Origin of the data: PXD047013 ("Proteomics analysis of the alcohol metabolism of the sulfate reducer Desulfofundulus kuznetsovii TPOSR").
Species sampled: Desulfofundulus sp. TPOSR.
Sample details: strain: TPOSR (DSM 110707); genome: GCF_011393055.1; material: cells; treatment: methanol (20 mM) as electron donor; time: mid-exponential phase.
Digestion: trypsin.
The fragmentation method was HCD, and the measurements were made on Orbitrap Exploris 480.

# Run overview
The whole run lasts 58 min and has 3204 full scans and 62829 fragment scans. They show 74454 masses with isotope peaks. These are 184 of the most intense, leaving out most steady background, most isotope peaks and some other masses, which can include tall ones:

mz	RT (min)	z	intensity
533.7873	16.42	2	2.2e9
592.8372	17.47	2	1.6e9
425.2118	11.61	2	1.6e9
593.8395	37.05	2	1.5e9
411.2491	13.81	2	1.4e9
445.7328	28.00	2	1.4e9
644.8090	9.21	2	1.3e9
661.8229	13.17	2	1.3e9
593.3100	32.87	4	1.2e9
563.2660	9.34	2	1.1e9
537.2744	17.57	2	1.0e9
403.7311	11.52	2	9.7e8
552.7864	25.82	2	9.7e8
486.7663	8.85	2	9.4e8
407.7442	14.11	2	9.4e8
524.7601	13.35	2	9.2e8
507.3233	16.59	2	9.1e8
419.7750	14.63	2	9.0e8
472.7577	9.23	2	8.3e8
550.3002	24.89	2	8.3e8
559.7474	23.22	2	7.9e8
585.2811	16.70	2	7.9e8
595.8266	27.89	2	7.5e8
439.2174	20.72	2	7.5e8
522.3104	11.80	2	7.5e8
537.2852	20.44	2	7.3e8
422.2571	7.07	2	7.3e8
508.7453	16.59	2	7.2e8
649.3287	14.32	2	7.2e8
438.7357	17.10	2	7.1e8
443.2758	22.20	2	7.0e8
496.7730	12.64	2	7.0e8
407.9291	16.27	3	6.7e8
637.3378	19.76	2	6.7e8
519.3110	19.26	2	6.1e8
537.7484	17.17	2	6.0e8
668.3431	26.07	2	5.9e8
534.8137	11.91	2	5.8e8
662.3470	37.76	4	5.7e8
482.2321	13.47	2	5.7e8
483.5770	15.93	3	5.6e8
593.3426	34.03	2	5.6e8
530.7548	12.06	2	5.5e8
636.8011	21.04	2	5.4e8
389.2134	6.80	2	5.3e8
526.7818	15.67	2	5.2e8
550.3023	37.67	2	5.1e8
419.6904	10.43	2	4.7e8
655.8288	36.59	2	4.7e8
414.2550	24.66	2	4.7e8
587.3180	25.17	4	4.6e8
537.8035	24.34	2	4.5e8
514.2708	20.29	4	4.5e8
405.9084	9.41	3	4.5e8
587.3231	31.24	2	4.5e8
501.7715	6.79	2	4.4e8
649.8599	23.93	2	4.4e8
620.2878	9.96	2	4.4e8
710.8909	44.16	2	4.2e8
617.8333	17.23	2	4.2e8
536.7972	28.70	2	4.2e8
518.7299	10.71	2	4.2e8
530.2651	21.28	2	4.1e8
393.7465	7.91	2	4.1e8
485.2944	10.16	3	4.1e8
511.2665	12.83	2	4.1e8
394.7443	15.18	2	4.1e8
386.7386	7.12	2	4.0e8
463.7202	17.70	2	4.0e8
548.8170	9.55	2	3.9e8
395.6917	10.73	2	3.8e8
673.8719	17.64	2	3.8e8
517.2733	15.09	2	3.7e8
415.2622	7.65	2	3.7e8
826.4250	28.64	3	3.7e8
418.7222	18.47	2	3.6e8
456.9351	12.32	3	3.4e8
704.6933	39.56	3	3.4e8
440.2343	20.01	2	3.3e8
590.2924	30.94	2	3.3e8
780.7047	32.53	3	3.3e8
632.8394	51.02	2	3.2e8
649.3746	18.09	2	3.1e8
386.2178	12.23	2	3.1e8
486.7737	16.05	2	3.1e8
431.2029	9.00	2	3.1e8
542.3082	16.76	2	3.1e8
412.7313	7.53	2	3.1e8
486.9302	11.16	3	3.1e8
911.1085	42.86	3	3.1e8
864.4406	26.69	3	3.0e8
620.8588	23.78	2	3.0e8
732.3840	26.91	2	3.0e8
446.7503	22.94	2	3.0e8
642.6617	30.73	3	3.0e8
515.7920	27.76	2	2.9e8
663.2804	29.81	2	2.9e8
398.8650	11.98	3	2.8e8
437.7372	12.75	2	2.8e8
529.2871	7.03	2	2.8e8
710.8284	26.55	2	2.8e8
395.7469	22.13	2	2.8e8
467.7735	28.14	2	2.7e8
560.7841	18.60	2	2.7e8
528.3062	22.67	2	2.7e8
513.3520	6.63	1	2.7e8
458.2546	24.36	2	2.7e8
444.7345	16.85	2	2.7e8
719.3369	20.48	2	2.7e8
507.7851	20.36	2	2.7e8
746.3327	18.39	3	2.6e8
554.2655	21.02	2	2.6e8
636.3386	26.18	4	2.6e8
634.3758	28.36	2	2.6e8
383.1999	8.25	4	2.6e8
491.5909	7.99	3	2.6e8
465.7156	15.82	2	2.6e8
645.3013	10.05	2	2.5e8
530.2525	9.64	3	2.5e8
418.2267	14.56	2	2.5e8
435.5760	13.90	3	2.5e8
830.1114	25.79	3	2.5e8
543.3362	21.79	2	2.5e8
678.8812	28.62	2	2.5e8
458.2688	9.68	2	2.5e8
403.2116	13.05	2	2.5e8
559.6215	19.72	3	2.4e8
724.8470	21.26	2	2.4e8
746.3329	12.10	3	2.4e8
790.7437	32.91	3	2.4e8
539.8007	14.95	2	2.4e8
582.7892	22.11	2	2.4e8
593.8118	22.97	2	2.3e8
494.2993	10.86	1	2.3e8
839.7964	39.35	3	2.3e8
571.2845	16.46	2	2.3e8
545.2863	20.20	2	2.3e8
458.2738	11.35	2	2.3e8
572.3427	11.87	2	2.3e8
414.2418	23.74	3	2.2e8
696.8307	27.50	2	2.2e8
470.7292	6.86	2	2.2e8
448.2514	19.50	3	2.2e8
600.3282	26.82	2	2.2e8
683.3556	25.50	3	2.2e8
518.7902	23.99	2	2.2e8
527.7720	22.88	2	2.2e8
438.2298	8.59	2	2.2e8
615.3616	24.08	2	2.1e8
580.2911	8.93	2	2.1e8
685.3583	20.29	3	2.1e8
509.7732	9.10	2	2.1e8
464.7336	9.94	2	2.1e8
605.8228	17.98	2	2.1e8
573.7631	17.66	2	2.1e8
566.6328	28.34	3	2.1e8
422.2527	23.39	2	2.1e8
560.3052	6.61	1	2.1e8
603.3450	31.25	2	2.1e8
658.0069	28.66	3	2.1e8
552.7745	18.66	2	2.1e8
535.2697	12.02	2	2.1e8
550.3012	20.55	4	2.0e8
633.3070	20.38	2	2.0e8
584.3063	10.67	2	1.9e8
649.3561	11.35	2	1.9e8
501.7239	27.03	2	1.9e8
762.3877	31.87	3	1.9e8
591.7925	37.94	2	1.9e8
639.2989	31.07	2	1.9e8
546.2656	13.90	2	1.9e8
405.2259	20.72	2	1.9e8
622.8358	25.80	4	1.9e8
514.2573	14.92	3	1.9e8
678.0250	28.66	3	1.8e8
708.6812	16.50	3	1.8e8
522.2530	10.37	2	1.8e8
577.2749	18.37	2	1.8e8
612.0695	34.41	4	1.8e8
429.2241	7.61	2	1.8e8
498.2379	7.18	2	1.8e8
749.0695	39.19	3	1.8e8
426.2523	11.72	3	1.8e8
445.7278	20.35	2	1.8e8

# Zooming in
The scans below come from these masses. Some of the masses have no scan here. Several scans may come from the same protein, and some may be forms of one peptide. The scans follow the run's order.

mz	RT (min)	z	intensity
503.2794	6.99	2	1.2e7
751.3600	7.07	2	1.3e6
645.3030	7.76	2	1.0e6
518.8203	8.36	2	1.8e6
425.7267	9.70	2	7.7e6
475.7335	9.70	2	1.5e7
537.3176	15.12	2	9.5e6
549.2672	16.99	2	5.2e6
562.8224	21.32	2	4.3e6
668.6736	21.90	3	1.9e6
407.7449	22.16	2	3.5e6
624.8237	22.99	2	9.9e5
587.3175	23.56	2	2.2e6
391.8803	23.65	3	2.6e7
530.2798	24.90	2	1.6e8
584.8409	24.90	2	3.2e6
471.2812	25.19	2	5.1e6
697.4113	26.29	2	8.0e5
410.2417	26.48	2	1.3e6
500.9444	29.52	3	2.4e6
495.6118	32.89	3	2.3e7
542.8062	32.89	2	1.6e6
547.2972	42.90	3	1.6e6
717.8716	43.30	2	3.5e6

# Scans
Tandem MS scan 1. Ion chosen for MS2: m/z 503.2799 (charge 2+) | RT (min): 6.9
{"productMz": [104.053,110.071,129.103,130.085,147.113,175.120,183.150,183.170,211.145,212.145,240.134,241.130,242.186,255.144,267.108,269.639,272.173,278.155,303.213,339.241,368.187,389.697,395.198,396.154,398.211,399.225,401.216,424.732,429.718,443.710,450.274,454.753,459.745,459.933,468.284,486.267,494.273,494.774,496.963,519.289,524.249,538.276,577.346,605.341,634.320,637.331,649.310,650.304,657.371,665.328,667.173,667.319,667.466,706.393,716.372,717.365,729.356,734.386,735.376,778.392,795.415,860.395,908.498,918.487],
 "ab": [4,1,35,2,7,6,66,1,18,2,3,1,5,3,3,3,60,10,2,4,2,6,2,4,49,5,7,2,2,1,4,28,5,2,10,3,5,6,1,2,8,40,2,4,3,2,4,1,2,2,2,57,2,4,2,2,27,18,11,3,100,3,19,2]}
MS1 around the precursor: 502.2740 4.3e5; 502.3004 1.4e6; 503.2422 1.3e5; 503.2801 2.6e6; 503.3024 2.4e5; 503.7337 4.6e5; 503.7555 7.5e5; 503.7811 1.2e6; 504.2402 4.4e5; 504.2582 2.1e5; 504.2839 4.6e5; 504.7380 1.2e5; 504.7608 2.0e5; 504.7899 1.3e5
Putative IDs:
1. PIKEHEPR (confidence 0.99)
Source protein: Methylenetetrahydrofolate reductase (SAMN02745219_00964, A0A1M6DLP4, Desulfofundulus thermosubterraneus)
Identified fragments:
795.42  y6
183.15  a2
272.17  y2
667.32  y5
398.21  y6++
538.28  y4
454.75  y7++
908.50  y7
734.39  b6
211.15  b2
468.28  b4
524.25  KEHE internal
401.22  y3
175.12  y1
389.70  y6-NH3++
494.77  parent-H2O++ isotope
494.27  parent-H2O++
242.19  IK internal
450.27  b4-H2O
605.34  b5
649.31  y5-H2O
706.39  a6
396.15  EHE internal
339.24  b3
778.39  y6-NH3
255.14  y2-NH3
267.11  EH internal
269.64  y4++
577.35  a5
716.37  b6-H2O
717.37  b6-NH3
110.07  H immonium

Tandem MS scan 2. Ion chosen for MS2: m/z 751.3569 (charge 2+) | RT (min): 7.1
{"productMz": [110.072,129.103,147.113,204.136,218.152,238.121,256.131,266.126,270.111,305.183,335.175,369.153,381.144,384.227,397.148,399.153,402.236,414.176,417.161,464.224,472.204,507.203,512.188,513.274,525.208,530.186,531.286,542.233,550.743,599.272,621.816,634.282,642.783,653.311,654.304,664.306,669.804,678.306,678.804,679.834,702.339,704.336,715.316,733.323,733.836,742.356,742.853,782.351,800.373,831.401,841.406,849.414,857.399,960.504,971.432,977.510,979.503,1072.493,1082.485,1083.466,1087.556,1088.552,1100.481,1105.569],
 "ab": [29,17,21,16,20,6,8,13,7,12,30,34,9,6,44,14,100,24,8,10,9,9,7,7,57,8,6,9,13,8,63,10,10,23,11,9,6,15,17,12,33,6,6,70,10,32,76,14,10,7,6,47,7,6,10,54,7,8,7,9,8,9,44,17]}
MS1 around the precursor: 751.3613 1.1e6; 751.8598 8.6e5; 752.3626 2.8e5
Putative IDs:
1. SGDHQKFGNEPSAK (confidence 0.99)
Source protein: Methylenetetrahydrofolate reductase (SAMN02745219_00964, A0A1M6DLP4, Desulfofundulus thermosubterraneus)
Identified fragments:
402.24  y4
742.85  parent-NH3++
621.82  y11++
525.21  b5
977.51  y9
849.41  y8
1100.48  b10
397.15  b4
369.15  a4
702.34  y7
742.36  parent-H2O++
110.07  H immonium
653.31  b6
147.11  y1
218.15  y2
129.10  y1-H2O
1105.57  y10
678.80  b13++ isotope
678.31  b13++
266.13  HQ internal
550.74  b10++
305.18  y3
642.78  b12++
800.37  b7
971.43  b9
634.28  b12-NH3++
507.20  b5-H2O
1083.47  b10-NH3
542.23  b10-NH3++
1088.55  y10-NH3
599.27  b11++
256.13  PSA internal
1072.49  a10
1087.56  y10-H2O
831.40  y8-H2O
513.27  y5-H2O
857.40  b8
531.29  y5
238.12  PSA-H2O internal
384.23  y4-H2O

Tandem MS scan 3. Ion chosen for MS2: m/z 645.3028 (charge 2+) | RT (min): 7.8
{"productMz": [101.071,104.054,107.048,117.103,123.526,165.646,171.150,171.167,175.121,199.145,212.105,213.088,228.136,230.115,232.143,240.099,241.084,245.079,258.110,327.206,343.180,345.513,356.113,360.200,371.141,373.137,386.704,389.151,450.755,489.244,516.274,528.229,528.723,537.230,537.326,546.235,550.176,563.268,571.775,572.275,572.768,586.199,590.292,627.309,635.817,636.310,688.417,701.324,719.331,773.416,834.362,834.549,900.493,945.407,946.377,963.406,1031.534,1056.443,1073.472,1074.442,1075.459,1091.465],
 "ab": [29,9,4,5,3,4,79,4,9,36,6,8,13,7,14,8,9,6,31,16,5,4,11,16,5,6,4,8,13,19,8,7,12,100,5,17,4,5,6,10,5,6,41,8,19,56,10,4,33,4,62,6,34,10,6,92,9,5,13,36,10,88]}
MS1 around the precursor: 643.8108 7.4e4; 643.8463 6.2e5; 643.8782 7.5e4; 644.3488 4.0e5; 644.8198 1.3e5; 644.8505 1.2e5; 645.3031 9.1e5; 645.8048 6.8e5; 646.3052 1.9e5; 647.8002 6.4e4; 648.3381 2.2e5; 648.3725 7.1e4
Putative IDs:
1. VVQEDETEQGR (confidence 0.99)
Source protein: 3-dehydroquinate synthase (aroB, A0A1M6GFB4, Desulfofundulus thermosubterraneus)
Identified fragments:
537.23  y9-H2O++
963.41  y8
1091.47  y9
171.15  a2
834.36  y7
590.29  y5
199.15  b2
1074.44  y9-NH3
719.33  y6
258.11  QE internal
101.07  Q immonium
489.24  y4
546.24  y9++
327.21  b3
360.20  y3
232.14  y2
228.14  VQ internal
175.12  y1
240.10  QE-H2O internal
230.12  QE-CO internal
373.14  QED internal
946.38  y8-NH3
245.08  ED internal
701.32  y6-H2O

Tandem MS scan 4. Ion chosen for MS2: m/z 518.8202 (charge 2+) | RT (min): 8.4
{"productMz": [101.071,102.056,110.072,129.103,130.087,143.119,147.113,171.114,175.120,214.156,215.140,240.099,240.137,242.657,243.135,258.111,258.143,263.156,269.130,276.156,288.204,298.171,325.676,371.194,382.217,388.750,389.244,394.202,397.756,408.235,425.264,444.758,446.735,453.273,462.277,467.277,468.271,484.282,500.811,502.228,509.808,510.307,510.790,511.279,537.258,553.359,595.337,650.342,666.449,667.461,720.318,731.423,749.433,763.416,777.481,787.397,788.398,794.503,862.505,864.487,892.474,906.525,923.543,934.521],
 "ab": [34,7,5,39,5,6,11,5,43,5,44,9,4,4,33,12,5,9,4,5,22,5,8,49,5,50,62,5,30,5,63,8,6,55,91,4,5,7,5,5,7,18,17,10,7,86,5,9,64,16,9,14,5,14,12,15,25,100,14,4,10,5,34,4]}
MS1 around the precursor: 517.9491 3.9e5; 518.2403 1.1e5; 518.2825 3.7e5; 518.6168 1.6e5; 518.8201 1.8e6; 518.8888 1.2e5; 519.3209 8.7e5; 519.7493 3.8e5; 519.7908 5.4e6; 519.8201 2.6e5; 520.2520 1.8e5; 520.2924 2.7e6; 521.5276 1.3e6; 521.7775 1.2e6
Putative IDs:
1. IEQIKHIR (confidence 0.99)
Source protein: Methylenetetrahydrofolate reductase (SAMN02745219_00964, A0A1M6DLP4, Desulfofundulus thermosubterraneus)
Identified fragments:
794.50  y6
462.28  y7++
553.36  y4
666.45  y5
425.26  y3
389.24  y6-NH3++
453.27  y7-H2O++
371.19  b3
215.14  a2
175.12  y1
101.07  Q immonium
923.54  y7
243.14  b2
397.76  y6++
288.20  y2
510.31  parent-NH3++
731.42  b6-H2O
258.11  EQ internal
777.48  y6-NH3
240.10  EQ-H2O internal
484.28  b4
102.06  E immonium
906.53  y7-NH3
408.24  y3-NH3
110.07  H immonium
749.43  b6

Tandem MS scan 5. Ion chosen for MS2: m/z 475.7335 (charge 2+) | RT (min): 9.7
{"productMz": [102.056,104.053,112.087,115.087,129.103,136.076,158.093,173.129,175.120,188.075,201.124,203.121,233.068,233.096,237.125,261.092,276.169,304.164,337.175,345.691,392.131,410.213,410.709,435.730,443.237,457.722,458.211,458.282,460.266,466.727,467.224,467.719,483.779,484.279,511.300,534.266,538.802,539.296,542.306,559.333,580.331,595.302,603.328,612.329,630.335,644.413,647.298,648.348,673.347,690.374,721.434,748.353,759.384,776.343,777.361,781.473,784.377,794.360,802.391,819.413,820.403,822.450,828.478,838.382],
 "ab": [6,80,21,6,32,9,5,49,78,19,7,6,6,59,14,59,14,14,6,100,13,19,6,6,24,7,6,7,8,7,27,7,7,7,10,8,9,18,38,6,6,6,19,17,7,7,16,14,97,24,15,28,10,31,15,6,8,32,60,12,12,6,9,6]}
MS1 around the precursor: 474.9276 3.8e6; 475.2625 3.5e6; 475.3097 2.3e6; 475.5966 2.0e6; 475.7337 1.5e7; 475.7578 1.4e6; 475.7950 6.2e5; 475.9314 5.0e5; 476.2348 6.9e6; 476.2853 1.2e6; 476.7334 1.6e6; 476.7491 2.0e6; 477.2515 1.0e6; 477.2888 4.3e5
Putative IDs:
1. MEMVRER (confidence 0.99)
Source protein: Methylenetetrahydrofolate reductase (SAMN02745219_00964, A0A1M6DLP4, Desulfofundulus thermosubterraneus)
Identified fragments:
345.69  y5++
673.35  y5-NH3
104.05  M immonium
175.12  y1
802.39  y6-NH3
233.10  a2
261.09  b2
542.31  y4-NH3
776.34  b6
748.35  a6
467.22  parent-NH3++
443.24  y3-NH3
690.37  y5
112.09  R-NH3 immonium
410.21  y6++
647.30  b5
304.16  y2
392.13  b3
819.41  y6
460.27  y3
466.73  parent-H2O++
102.06  E immonium
559.33  y4
337.18  y5-NH3++
158.09  y1-NH3

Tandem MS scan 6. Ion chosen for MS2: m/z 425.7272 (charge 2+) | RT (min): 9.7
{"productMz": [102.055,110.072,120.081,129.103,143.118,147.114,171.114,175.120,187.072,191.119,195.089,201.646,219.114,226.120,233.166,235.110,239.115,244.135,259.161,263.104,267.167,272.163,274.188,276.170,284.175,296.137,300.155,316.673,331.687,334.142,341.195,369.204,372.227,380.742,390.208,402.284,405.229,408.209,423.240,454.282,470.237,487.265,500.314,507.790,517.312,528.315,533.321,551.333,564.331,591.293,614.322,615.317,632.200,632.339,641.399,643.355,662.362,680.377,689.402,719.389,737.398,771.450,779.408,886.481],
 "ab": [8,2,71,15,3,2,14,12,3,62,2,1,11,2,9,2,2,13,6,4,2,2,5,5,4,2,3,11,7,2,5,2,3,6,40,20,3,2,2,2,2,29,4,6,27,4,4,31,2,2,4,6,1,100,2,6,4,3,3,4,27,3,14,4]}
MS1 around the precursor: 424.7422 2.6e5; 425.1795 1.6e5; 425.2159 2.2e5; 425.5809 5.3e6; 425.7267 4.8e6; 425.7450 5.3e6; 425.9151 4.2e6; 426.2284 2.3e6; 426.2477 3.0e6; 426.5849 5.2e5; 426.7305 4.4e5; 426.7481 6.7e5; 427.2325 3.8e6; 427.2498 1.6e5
Putative IDs:
1. AFDDKVR (confidence 0.99)
Source protein: FAD-dependent protein C-terminal domain-containing protein (SAMN02745219_00819, A0A1M6D481, Desulfofundulus thermosubterraneus)
Identified fragments:
632.34  y5
120.08  F immonium
191.12  a2
390.21  y6++
517.31  y4
402.28  y3
779.41  y6
175.12  y1
219.11  b2
316.67  y5++
615.32  y5-NH3
259.16  y4++
274.19  y2
263.10  FD internal
235.11  FD-CO internal
334.14  b3

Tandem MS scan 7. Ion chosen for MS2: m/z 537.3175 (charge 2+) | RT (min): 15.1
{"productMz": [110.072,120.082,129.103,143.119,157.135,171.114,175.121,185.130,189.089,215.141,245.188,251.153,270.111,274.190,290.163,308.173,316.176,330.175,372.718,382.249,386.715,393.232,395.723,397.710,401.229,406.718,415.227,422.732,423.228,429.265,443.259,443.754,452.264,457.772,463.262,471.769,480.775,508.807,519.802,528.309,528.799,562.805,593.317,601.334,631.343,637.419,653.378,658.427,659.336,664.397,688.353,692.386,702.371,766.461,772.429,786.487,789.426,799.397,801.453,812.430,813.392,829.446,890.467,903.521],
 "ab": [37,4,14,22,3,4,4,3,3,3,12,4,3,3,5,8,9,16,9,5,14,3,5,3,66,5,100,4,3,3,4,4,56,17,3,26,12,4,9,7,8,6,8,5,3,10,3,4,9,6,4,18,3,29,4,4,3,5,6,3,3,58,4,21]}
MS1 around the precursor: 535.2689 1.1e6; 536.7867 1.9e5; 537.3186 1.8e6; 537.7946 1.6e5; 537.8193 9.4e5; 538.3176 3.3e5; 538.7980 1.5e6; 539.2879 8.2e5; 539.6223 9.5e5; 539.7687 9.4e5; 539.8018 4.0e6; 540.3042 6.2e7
Putative IDs:
1. GIHERVHIL (confidence 0.99)
Source protein: Methylenetetrahydrofolate reductase (SAMN02745219_00964, A0A1M6DLP4, Desulfofundulus thermosubterraneus)
Identified fragments:
415.23  b7++
829.45  b7
452.26  y7++
110.07  H immonium
766.46  y6
471.77  b8++
143.12  a2
903.52  y7
692.39  b6
245.19  y2
637.42  y5
308.17  b3
593.32  b5
528.80  parent-NH3++
528.31  parent-H2O++
801.45  a7
664.40  a6
290.16  b3-H2O
382.25  y3
406.72  b7-NH3++
251.15  IH internal
443.26  y7-H2O++
443.75  y7-NH3++
508.81  y8++
171.11  b2

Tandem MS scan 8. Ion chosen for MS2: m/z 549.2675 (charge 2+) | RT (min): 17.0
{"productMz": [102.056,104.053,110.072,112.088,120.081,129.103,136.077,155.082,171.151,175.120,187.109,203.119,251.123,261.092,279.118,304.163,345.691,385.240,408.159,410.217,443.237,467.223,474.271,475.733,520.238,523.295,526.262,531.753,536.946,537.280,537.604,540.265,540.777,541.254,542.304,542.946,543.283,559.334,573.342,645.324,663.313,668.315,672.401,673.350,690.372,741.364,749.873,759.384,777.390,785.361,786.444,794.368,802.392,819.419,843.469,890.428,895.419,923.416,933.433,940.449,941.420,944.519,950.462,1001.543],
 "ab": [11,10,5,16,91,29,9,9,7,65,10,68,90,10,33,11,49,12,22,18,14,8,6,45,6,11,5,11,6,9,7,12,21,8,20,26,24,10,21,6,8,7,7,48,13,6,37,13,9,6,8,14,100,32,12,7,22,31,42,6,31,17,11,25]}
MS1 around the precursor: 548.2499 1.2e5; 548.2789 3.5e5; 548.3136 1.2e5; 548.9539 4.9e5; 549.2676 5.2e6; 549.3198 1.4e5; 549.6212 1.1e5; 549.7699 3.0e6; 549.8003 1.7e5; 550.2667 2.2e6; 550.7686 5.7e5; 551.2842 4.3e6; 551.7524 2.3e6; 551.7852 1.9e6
Relative to scan 5, this peptide measures about 147.07 Da heavier. Recurring here: that scan's y1, y2, y4, y5, y5++, y6 and y6++. Shifted by that mass: that scan's b2 to 408.16 (b3 here), b5 to 794.37 (b6 here), b6 to 923.42 (b7 here).
Putative IDs:
1. FMEMVRER (confidence 0.99)
Source protein: Methylenetetrahydrofolate reductase (SAMN02745219_00964, A0A1M6DLP4, Desulfofundulus thermosubterraneus)
Identified fragments:
802.39  y6-NH3
120.08  F immonium
251.12  a2
175.12  y1
345.69  y5++
673.35  y5-NH3
475.73  y7++
933.43  y7-NH3
279.12  b2
819.42  y6
923.42  b7
408.16  b3
895.42  a7
542.30  y4-NH3
410.22  y6++
112.09  R-NH3 immonium
443.24  y3-NH3
794.37  b6
690.37  y5
540.27  parent-H2O++
102.06  E immonium
304.16  y2
950.46  y7
559.33  y4
261.09  ME internal
104.05  M immonium
467.22  y7-NH3++

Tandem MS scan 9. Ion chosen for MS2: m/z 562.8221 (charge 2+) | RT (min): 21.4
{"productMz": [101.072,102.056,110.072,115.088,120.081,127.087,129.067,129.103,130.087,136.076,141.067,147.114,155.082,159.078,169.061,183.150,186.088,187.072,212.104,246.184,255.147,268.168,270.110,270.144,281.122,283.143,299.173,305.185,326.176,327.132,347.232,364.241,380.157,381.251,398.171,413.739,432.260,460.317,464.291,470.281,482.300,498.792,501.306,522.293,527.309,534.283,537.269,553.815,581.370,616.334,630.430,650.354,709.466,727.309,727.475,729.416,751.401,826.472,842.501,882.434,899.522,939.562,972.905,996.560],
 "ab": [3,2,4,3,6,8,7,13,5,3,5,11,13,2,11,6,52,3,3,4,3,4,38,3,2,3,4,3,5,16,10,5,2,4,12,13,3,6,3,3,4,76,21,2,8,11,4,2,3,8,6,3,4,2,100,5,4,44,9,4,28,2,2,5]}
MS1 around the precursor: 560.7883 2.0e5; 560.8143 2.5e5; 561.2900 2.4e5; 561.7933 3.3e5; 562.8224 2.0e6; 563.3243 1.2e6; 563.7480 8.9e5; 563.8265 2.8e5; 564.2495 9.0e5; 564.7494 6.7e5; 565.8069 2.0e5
Putative IDs:
1. AGPGDPGLITVK (confidence 0.65)
2. AGPGDPGLLTVK (confidence 0.35)
These differ only by I and L, which have the same mass.
Source protein: uroporphyrinogen-III C-methyltransferase (SAMN02745219_03068, A0A1M6L736, Desulfofundulus thermosubterraneus)
Identified fragments for the first candidate:
727.48  y7
498.79  y10++
270.11  PGD internal
899.52  y9
327.13  GPGD internal
129.10  y1-H2O
155.08  GP internal
398.17  b5
147.11  y1
347.23  y3
842.50  y8
127.09  GP-CO internal
527.31  y11++
129.07  b2
460.32  y4
630.43  y6
130.09  y1-NH3
364.24  y7++
996.56  y10
246.18  y2
381.25  PGLI internal
537.27  PGDPGL internal
268.17  PGL internal
482.30  PGLIT internal
709.47  y7-H2O
283.14  b4
101.07  a2
212.10  GPG internal
581.37  PGLITV internal
255.15  a4
380.16  b5-H2O
553.82  parent-H2O++

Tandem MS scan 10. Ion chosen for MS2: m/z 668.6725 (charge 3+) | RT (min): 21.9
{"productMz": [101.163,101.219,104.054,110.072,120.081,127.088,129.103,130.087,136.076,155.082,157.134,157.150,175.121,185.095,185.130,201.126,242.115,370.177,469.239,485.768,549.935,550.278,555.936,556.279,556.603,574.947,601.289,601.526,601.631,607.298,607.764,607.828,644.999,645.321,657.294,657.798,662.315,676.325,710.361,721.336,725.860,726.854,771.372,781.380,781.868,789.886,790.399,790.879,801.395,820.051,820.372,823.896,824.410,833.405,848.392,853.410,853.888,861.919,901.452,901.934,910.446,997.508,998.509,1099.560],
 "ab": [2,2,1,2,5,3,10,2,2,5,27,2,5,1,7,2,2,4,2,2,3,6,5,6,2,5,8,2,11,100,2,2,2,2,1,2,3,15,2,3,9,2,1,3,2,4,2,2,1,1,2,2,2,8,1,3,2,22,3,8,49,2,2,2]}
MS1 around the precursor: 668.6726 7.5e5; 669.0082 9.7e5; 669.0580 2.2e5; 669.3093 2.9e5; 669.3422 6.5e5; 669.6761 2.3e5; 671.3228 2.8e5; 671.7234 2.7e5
Putative IDs:
1. ALPGSQVHDEIFYSRER (confidence 0.99)
Source protein: Chorismate synthase (aroC, A0A1M6GF16, Desulfofundulus thermosubterraneus)
Identified fragments:
607.30  y15+++
910.45  y15++
157.13  a2
861.92  y14++
676.33  y10++
725.86  y11++
901.93  y15-NH3++
833.41  y13++
185.13  b2
550.28  y8++
155.08  PG internal
120.08  F immonium
175.12  y1
574.95  y14+++
370.18  PGSQ internal
789.89  y12++
853.41  y14-NH3++
781.38  y12-NH3++
127.09  PG-CO internal
1099.56  y8
242.12  PGS internal
136.08  Y immonium
824.41  y13-H2O++
110.07  H immonium
710.36  y5

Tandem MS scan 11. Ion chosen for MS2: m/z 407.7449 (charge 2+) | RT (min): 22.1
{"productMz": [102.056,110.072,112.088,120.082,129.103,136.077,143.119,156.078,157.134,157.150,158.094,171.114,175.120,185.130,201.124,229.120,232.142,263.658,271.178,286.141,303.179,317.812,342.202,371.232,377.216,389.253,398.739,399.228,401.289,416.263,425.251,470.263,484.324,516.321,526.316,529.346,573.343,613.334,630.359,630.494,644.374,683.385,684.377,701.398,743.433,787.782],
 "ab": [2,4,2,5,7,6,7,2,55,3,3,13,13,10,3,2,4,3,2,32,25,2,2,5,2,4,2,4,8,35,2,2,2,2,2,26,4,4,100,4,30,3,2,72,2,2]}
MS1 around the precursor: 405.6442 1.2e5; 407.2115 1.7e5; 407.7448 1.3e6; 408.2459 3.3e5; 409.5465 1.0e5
Putative IDs:
1. LGDLLAGR (confidence 0.99)
Source protein: FAD-dependent protein C-terminal domain-containing protein (SAMN02745219_00819, A0A1M6D481, Desulfofundulus thermosubterraneus)
Identified fragments:
701.40  y7
157.13  LA-CO internal
416.26  y4
286.14  b3
644.37  y6
529.35  y5
303.18  y3
171.11  b2
175.12  y1
185.13  LA internal
143.12  a2
371.23  a4
232.14  y2
399.23  b4
201.12  DL-CO internal
683.39  y7-H2O
158.09  y1-NH3
229.12  DL internal
112.09  R-NH3 immonium
398.74  parent-H2O++
684.38  y7-NH3
342.20  DLL internal

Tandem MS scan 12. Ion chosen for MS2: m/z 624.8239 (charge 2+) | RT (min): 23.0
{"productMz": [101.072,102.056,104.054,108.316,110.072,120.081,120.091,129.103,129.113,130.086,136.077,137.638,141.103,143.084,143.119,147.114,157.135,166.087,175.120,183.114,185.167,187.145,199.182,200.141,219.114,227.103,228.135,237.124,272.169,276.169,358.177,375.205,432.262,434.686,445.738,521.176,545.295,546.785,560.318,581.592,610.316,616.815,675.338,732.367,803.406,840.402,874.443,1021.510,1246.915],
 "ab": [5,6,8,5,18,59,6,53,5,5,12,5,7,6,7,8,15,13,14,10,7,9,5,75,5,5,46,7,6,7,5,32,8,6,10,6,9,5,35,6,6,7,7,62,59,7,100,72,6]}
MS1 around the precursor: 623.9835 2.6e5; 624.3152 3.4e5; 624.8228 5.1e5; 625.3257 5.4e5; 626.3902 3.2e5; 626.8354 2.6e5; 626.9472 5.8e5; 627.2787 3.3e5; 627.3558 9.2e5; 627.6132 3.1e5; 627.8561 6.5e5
Putative IDs:
1. NLFAAGDGAGVTR (confidence 0.99)
Source protein: FAD-dependent protein C-terminal domain-containing protein (SAMN02745219_00819, A0A1M6D481, Desulfofundulus thermosubterraneus)
Identified fragments:
874.44  y10
200.14  a2
1021.51  y11
732.37  y8
120.08  F immonium
803.41  y9
228.14  b2
560.32  y6
375.21  b3
175.12  y1
432.26  y4
276.17  y2
143.08  AA internal
219.11  FA internal
358.18  b3-NH3
129.11  R immonium

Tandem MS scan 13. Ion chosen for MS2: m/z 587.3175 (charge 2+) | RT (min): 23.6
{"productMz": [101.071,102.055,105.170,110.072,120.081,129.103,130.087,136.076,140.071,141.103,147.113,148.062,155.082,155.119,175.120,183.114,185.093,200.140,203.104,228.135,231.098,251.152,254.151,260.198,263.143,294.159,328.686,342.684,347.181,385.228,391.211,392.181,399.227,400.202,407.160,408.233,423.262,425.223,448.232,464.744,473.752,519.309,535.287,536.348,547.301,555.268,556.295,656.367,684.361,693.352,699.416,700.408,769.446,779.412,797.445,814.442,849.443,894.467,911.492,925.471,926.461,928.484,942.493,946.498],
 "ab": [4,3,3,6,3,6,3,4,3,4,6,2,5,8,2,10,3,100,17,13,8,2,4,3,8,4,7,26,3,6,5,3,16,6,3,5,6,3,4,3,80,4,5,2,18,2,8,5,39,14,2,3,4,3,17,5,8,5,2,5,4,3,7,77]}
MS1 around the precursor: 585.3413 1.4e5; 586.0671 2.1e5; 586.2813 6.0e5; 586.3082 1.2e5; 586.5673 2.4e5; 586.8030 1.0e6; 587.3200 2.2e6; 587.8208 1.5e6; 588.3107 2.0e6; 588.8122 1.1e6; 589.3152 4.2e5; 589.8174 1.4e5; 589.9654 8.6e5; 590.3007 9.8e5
Putative IDs:
1. NIPGVHGVHIM (confidence 0.99)
Source protein: Methylenetetrahydrofolate reductase (SAMN02745219_00964, A0A1M6DLP4, Desulfofundulus thermosubterraneus)
Identified fragments:
200.14  a2
473.75  y9++
946.50  y9
547.30  PGVHGV internal
693.35  y6
228.14  b2
556.30  y5
849.44  y8
263.14  y2
400.20  y3
110.07  H immonium
155.08  PG internal
391.21  PGVH internal
894.47  b9-NH3
448.23  PGVHG internal
254.15  PGV internal
294.16  GVH internal
425.22  y8++
347.18  y6++
251.15  HI internal
911.49  b9

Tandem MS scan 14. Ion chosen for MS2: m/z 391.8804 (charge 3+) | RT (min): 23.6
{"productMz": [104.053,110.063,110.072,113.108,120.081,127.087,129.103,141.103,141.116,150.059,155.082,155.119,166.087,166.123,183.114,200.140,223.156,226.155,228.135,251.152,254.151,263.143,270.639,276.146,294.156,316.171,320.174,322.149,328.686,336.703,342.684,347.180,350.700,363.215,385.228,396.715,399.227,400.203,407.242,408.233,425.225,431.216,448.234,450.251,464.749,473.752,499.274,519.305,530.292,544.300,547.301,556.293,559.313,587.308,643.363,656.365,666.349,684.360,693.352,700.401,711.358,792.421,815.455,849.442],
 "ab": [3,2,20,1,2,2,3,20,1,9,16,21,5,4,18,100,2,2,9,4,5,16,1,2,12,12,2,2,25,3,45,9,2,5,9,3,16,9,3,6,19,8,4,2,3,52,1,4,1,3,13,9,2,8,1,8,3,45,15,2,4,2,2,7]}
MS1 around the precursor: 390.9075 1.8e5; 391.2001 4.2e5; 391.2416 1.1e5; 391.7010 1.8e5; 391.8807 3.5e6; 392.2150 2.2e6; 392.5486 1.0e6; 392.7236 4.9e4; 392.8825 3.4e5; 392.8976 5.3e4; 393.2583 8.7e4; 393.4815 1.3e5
Same neutral mass as scan 13, in a different charge state and at about the same time. Shared peaks include scan 13's y2, y3, y5, y6, y6++, y8, y8++ and y9++.
Putative IDs:
1. NIPGVHGVHIM (confidence 0.99)
Source protein: Methylenetetrahydrofolate reductase (SAMN02745219_00964, A0A1M6DLP4, Desulfofundulus thermosubterraneus)
Identified fragments:
200.14  a2
473.75  y9++
110.07  H immonium
425.23  y8++
155.08  PG internal
263.14  y2
693.35  y6
547.30  PGVHGV internal
294.16  GVH internal
316.17  y9+++
347.18  y6++
556.29  y5
400.20  y3
228.14  b2
150.06  y1
431.22  HGVH internal
849.44  y8
254.15  PGV internal
251.15  HI internal
448.23  PGVHG internal
104.05  M immonium
407.24  GVHI internal
396.72  y7++
223.16  HI-CO internal
792.42  y7
127.09  PG-CO internal
499.27  y4
530.29  y10++

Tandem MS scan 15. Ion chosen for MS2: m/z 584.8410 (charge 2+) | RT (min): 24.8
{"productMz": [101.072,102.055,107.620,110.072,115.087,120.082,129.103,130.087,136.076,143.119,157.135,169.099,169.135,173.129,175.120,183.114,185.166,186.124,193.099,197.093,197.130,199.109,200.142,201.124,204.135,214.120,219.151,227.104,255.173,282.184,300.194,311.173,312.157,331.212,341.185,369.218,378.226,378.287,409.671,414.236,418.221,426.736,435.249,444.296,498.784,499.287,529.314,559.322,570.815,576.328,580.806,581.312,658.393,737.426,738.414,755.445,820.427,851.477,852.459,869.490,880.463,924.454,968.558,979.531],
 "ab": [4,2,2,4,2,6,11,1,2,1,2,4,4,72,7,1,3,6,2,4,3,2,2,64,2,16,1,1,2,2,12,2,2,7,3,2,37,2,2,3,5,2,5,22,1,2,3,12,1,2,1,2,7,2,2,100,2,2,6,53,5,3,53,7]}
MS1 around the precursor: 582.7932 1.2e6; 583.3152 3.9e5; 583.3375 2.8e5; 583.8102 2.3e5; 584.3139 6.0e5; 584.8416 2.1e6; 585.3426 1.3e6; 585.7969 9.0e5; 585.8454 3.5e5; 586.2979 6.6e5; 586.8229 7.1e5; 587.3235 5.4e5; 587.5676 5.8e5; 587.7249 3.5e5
Putative IDs:
1. TVVNPVDIGVR (confidence 0.99)
Source protein: FAD-dependent protein C-terminal domain-containing protein (SAMN02745219_00819, A0A1M6D481, Desulfofundulus thermosubterraneus)
Identified fragments:
755.45  y7
173.13  a2
201.12  b2
968.56  y9
869.49  y8
378.23  y7++
444.30  y4
214.12  VN internal
300.19  b3
559.32  y5
331.21  y3
175.12  y1
658.39  y6
186.12  VN-CO internal
852.46  y8-NH3
435.25  y8++
169.14  PV-CO internal
197.13  PV internal
414.24  b4
738.41  y7-NH3
369.22  y7-H2O++
426.74  y8-NH3++
851.48  y8-H2O
312.16  PVD internal
311.17  VNP internal
576.33  parent-NH3++
282.18  b3-H2O
183.11  b2-H2O

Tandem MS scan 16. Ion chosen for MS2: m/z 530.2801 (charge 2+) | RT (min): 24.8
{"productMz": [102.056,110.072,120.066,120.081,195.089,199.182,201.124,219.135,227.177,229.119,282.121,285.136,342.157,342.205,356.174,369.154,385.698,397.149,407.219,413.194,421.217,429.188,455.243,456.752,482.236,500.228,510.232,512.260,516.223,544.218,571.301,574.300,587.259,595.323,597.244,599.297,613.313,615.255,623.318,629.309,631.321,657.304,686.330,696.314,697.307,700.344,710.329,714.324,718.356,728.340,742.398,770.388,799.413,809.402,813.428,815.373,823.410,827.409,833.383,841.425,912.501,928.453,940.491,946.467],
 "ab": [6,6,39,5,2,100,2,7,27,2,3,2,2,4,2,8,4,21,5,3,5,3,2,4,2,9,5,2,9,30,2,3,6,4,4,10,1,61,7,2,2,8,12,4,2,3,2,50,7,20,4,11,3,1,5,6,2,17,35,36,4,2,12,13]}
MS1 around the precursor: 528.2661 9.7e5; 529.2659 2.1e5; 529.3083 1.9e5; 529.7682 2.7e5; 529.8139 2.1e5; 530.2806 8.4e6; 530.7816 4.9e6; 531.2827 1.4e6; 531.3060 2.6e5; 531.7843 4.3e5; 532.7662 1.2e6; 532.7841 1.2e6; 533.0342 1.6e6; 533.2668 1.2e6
Putative IDs:
1. LLDSGHFAVT (confidence 0.99)
Source protein: Methylenetetrahydrofolate reductase (SAMN02745219_00964, A0A1M6DLP4, Desulfofundulus thermosubterraneus)
Identified fragments:
199.18  a2
120.07  y1
841.43  b8
833.38  y8
227.18  b2
397.15  DSGH internal
946.47  y9
940.49  b9
770.39  b7
623.32  b6
219.14  y2
718.36  y7
102.06  y1-H2O
815.37  y8-H2O
110.07  H immonium
813.43  a8
421.22  b8++
120.08  F immonium
595.32  a6
342.21  b3
912.50  a9
385.70  b7++
429.19  SGHF internal
282.12  SGH internal
700.34  y7-H2O
574.30  y5
413.19  GHFA internal
631.32  y6
455.24  HFAV internal
285.14  HF internal
356.17  HFA internal
823.41  b8-H2O
201.12  y2-H2O
928.45  y9-H2O
342.16  GHF internal
229.12  LD internal
195.09  GH internal
613.31  y6-H2O

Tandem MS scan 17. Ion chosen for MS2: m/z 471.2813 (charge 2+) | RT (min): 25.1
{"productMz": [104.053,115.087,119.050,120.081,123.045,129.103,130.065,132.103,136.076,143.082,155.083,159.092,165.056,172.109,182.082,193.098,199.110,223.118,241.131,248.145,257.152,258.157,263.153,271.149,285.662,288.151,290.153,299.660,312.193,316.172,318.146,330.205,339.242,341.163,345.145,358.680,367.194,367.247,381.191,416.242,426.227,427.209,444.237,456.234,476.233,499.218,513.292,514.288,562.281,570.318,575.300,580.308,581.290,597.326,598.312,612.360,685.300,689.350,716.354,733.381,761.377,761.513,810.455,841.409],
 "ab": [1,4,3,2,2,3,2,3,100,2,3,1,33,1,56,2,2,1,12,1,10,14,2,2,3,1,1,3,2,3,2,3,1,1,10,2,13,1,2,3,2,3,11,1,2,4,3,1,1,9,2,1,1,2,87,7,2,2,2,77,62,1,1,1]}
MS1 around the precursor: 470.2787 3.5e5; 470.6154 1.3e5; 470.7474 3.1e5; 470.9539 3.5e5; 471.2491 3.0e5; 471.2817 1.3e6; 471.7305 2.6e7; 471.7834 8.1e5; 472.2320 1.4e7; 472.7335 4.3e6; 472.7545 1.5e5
Putative IDs: none found

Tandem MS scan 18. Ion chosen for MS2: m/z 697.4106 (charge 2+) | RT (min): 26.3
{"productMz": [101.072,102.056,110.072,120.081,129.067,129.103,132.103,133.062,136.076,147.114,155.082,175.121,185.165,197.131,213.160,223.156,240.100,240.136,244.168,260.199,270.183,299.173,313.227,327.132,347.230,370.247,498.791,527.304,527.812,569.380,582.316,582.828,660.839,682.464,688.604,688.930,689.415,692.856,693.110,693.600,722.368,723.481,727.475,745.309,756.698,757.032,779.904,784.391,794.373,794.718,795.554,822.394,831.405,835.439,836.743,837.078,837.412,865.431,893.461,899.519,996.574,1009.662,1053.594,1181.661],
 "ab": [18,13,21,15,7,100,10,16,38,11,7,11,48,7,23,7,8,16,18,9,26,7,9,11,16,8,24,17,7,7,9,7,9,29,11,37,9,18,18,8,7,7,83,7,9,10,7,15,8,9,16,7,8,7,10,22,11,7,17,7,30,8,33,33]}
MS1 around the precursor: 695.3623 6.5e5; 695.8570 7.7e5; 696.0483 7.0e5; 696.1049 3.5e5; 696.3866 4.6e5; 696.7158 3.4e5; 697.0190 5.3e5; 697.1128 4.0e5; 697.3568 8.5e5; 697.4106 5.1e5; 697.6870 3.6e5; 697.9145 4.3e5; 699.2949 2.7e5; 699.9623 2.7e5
Putative IDs:
1. LVGAGPGDPGLITVK (confidence 0.65)
2. LVGAGPGDPGLLTVK (confidence 0.35)
These differ only by I and L, which have the same mass.
Source protein: uroporphyrinogen-III C-methyltransferase (SAMN02745219_03068, A0A1M6L736, Desulfofundulus thermosubterraneus)
Identified fragments for the first candidate:
129.10  y1-H2O
727.48  y7
185.17  a2
1181.66  y13
1053.59  y11
996.57  y10
270.18  b3
498.79  y10++
213.16  b2
527.30  y11++
347.23  y3
327.13  GPGD internal
147.11  y1
899.52  y9

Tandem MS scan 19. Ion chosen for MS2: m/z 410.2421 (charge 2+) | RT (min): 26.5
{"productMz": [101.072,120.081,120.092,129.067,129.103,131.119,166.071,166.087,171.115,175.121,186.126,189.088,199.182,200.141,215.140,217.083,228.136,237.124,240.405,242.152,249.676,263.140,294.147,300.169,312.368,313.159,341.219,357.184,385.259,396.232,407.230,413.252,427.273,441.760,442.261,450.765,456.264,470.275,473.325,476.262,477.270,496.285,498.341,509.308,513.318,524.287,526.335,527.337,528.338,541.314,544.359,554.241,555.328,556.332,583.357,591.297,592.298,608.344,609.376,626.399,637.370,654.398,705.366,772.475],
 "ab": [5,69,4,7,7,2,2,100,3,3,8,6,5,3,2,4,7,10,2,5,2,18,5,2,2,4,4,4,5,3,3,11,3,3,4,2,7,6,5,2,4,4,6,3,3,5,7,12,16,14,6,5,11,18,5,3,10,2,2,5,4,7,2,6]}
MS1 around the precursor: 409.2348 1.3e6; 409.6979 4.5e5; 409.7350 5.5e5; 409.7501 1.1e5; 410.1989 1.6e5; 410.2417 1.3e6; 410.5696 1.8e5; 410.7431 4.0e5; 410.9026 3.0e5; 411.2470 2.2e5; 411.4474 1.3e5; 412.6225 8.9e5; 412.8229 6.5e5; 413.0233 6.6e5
Putative IDs:
1. GKNIIGAF (confidence 0.98)
Source protein: 3-dehydroquinate synthase (aroB, A0A1M6GFB4, Desulfofundulus thermosubterraneus)
Identified fragments:
166.09  y1
120.08  F immonium
413.25  b4
237.12  y2
186.13  b2
228.14  NI internal
654.40  b7
526.34  b5
129.07  GA internal
498.34  a5
583.36  b6
242.15  IGA internal
294.15  y3
385.26  a4
626.40  a7
101.07  GA-CO internal
637.37  b7-NH3
341.22  NII internal
509.31  b5-NH3
200.14  NI-CO internal
396.23  b4-NH3
171.12  IG internal
407.23  y4
300.17  b3

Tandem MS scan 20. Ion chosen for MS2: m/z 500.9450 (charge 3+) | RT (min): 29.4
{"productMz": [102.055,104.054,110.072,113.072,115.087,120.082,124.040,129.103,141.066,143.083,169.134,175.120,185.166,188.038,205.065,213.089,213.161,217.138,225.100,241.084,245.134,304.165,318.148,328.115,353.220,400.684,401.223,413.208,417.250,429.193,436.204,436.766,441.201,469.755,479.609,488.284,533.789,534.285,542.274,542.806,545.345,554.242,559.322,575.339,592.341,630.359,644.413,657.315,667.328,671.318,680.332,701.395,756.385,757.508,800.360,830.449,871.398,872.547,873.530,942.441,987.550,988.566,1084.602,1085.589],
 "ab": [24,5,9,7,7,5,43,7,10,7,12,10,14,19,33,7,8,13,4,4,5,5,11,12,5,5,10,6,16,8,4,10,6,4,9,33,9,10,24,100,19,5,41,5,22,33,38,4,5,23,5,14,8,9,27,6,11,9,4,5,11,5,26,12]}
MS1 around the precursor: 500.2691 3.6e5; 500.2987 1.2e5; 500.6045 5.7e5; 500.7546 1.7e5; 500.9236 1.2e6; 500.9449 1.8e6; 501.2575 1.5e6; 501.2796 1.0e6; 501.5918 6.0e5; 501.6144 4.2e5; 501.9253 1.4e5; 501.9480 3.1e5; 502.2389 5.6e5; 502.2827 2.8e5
Putative IDs:
1. GM(ox)IVPDDIVERLK (confidence 0.99)
Source protein: Methylenetetrahydrofolate reductase (SAMN02745219_00964, A0A1M6DLP4, Desulfofundulus thermosubterraneus)
Identified fragments:
542.81  y9++
644.41  y5
205.07  b2
1084.60  y9
102.06  E immonium
592.34  y10++
545.35  y4
328.12  PDD internal
987.55  y8
318.15  b3
436.77  y7++
141.07  b2-CH4SO
479.61  parent-CH4SO+++
129.10  y1-H2O
441.20  PDDI internal
104.05  M immonium
680.33  b7-CH4SO
353.22  b4-CH4SO

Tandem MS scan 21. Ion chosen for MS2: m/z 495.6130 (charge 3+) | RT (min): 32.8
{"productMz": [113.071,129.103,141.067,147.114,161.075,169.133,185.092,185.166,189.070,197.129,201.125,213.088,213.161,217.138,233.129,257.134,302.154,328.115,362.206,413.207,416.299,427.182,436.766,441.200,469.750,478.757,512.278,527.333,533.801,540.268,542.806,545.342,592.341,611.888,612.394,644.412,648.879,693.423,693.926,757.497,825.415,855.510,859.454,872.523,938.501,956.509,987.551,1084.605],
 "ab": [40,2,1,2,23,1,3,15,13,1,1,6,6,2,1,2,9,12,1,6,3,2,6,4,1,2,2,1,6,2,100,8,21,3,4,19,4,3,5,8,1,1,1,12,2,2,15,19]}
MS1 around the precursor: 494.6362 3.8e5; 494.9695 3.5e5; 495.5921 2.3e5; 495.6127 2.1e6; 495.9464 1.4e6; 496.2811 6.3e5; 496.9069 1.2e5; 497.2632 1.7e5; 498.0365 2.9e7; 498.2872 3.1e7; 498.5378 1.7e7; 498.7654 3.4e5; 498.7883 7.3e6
Against scan 20, this peptide measures about 16.00 Da lighter. The peaks in common include that scan's y4, y5, y7++, y8, y9, y9++ and y10++. Moved by the same mass: scan 20's b2 to 189.07, b3 to 302.15.
Putative IDs:
1. GMIVPDDIVERLK (confidence 0.99)
Source protein: Methylenetetrahydrofolate reductase (SAMN02745219_00964, A0A1M6DLP4, Desulfofundulus thermosubterraneus)
Identified fragments:
542.81  y9++
161.08  a2
592.34  y10++
1084.61  y9
644.41  y5
987.55  y8
185.17  IV-CO internal
189.07  b2
872.52  y7
328.12  PDD internal
302.15  b3
545.34  y4
757.50  y6
213.16  IV internal
213.09  PD internal
436.77  y7++
533.80  y9-H2O++
441.20  PDDI internal
648.88  y11++
185.09  PD-CO internal
416.30  y3
147.11  y1
129.10  y1-H2O
540.27  PDDIV internal
427.18  VPDD internal
527.33  y4-H2O
169.13  VP-CO internal
197.13  VP internal

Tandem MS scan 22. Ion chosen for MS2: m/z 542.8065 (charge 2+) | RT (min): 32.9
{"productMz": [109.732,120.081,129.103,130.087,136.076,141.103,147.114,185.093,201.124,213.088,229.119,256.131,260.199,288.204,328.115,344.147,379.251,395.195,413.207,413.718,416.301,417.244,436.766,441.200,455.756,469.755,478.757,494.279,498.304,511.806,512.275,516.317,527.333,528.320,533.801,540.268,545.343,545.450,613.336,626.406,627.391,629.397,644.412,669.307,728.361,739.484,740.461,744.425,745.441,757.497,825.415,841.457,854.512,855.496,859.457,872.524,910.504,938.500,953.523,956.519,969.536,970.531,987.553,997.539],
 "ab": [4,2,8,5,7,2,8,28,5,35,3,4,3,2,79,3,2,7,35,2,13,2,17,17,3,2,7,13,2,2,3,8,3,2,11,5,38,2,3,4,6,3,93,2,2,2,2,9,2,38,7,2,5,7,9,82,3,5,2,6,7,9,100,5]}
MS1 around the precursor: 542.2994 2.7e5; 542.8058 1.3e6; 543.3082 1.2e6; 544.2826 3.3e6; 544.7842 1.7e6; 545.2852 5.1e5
Compared with scan 21, the neutral mass is about 400.22 Da lighter. The two peak together, so the shorter may have broken off the longer in the ion source. The peaks in common include scan 21's y1, y3, y4, y5, y6, y7, y7++ and y8.
Putative IDs:
1. PDDIVERLK (confidence 0.99)
Source protein: Methylenetetrahydrofolate reductase (SAMN02745219_00964, A0A1M6DLP4, Desulfofundulus thermosubterraneus)
Identified fragments:
987.55  y8
644.41  y5
872.52  y7
328.12  b3
545.34  y4
757.50  y6
213.09  b2
413.21  b7++
185.09  a2
441.20  b4
436.77  y7++
416.30  y3
494.28  y8++
533.80  parent-H2O++
970.53  y8-NH3
147.11  y1
129.10  y1-H2O
969.54  y8-H2O
825.42  b7
855.50  y7-NH3
627.39  y5-NH3
938.50  b8
201.12  DI-CO internal
130.09  y1-NH3
540.27  b5
854.51  y7-H2O
626.41  y5-H2O
910.50  a8
527.33  y4-H2O
512.28  a5
229.12  DI internal
260.20  y2
344.15  DDI internal
528.32  y4-NH3
498.30  IVER internal
739.48  y6-H2O
669.31  b6
469.76  b8++
379.25  y6++

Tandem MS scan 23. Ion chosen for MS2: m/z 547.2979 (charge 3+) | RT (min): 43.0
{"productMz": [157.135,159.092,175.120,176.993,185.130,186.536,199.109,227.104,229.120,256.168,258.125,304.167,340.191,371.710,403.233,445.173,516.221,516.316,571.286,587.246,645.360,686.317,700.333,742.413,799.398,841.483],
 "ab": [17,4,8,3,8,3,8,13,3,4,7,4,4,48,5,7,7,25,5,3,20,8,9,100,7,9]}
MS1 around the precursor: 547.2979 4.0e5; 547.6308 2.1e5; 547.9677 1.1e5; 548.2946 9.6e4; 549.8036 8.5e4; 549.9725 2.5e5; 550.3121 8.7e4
Putative IDs:
1. AIAWEEVVPEIVER (confidence 0.99)
Source protein: Methylenetetrahydrofolate reductase (SAMN02745219_00964, A0A1M6DLP4, Desulfofundulus thermosubterraneus)
Identified fragments:
742.41  y6
371.71  y6++
516.32  y4
645.36  y5
157.14  a2
227.10  PE internal
841.48  y7
700.33  b6
199.11  PE-CO internal
185.13  b2
175.12  y1
445.17  WEE internal
799.40  b7
258.13  AW internal
403.23  y3
571.29  b5
256.17  b3
159.09  W immonium
340.19  PEI internal
229.12  EV internal

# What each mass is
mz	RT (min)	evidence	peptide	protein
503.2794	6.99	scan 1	PIKEHEPR	Methylenetetrahydrofolate reductase (A0A1M6DLP4)
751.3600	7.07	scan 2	SGDHQKFGNEPSAK	Methylenetetrahydrofolate reductase (A0A1M6DLP4)
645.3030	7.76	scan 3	VVQEDETEQGR	aroB
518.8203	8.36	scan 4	IEQIKHIR	Methylenetetrahydrofolate reductase (A0A1M6DLP4)
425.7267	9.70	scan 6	AFDDKVR	FAD-dependent protein C-terminal domain-containing protein (A0A1M6D481)
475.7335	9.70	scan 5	MEMVRER	Methylenetetrahydrofolate reductase (A0A1M6DLP4)
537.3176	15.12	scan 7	GIHERVHIL	Methylenetetrahydrofolate reductase (A0A1M6DLP4)
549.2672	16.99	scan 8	FMEMVRER	Methylenetetrahydrofolate reductase (A0A1M6DLP4)
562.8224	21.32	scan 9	AGPGDPGLITVK (I or L uncertain)	uroporphyrinogen-III C-methyltransferase (A0A1M6L736)
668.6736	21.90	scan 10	ALPGSQVHDEIFYSRER	aroC
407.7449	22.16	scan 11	LGDLLAGR	FAD-dependent protein C-terminal domain-containing protein (A0A1M6D481)
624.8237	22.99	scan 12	NLFAAGDGAGVTR	FAD-dependent protein C-terminal domain-containing protein (A0A1M6D481)
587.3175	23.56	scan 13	NIPGVHGVHIM	Methylenetetrahydrofolate reductase (A0A1M6DLP4)
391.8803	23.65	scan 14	NIPGVHGVHIM	Methylenetetrahydrofolate reductase (A0A1M6DLP4)
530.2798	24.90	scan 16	LLDSGHFAVT	Methylenetetrahydrofolate reductase (A0A1M6DLP4)
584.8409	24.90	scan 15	TVVNPVDIGVR	FAD-dependent protein C-terminal domain-containing protein (A0A1M6D481)
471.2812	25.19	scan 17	unknown	-
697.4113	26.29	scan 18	LVGAGPGDPGLITVK (I or L uncertain)	uroporphyrinogen-III C-methyltransferase (A0A1M6L736)
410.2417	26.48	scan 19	GKNIIGAF	aroB
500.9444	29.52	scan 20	GM(ox)IVPDDIVERLK	Methylenetetrahydrofolate reductase (A0A1M6DLP4)
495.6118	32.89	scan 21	GMIVPDDIVERLK	Methylenetetrahydrofolate reductase (A0A1M6DLP4)
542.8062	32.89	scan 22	PDDIVERLK	Methylenetetrahydrofolate reductase (A0A1M6DLP4)
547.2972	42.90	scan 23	AIAWEEVVPEIVER	Methylenetetrahydrofolate reductase (A0A1M6DLP4)
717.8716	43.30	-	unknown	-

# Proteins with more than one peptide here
- Scans 1, 2, 4, 5, 7, 8, 13, 14, 16, 20, 21, 22 and 23: 11 peptides of Methylenetetrahydrofolate reductase (SAMN02745219_00964, A0A1M6DLP4, Desulfofundulus thermosubterraneus). These scans cover residues 10-19, 108-121, 149-156, 202-218, 239-251 and 265-297 of its 307 residues.
- Scans 3 and 19: 2 peptides of 3-dehydroquinate synthase (aroB, A0A1M6GFB4, Desulfofundulus thermosubterraneus). These scans cover residues 151-158 and 230-240 of its 362 residues.
- Scans 6, 11, 12 and 15: 4 peptides of FAD-dependent protein C-terminal domain-containing protein (SAMN02745219_00819, A0A1M6D481, Desulfofundulus thermosubterraneus). These scans cover residues 226-236, 262-268, 342-349 and 430-442 of its 465 residues.
- Scans 9 and 18: 2 peptides of uroporphyrinogen-III C-methyltransferase (SAMN02745219_03068, A0A1M6L736, Desulfofundulus thermosubterraneus). These scans cover residues 8-22 of its 514 residues.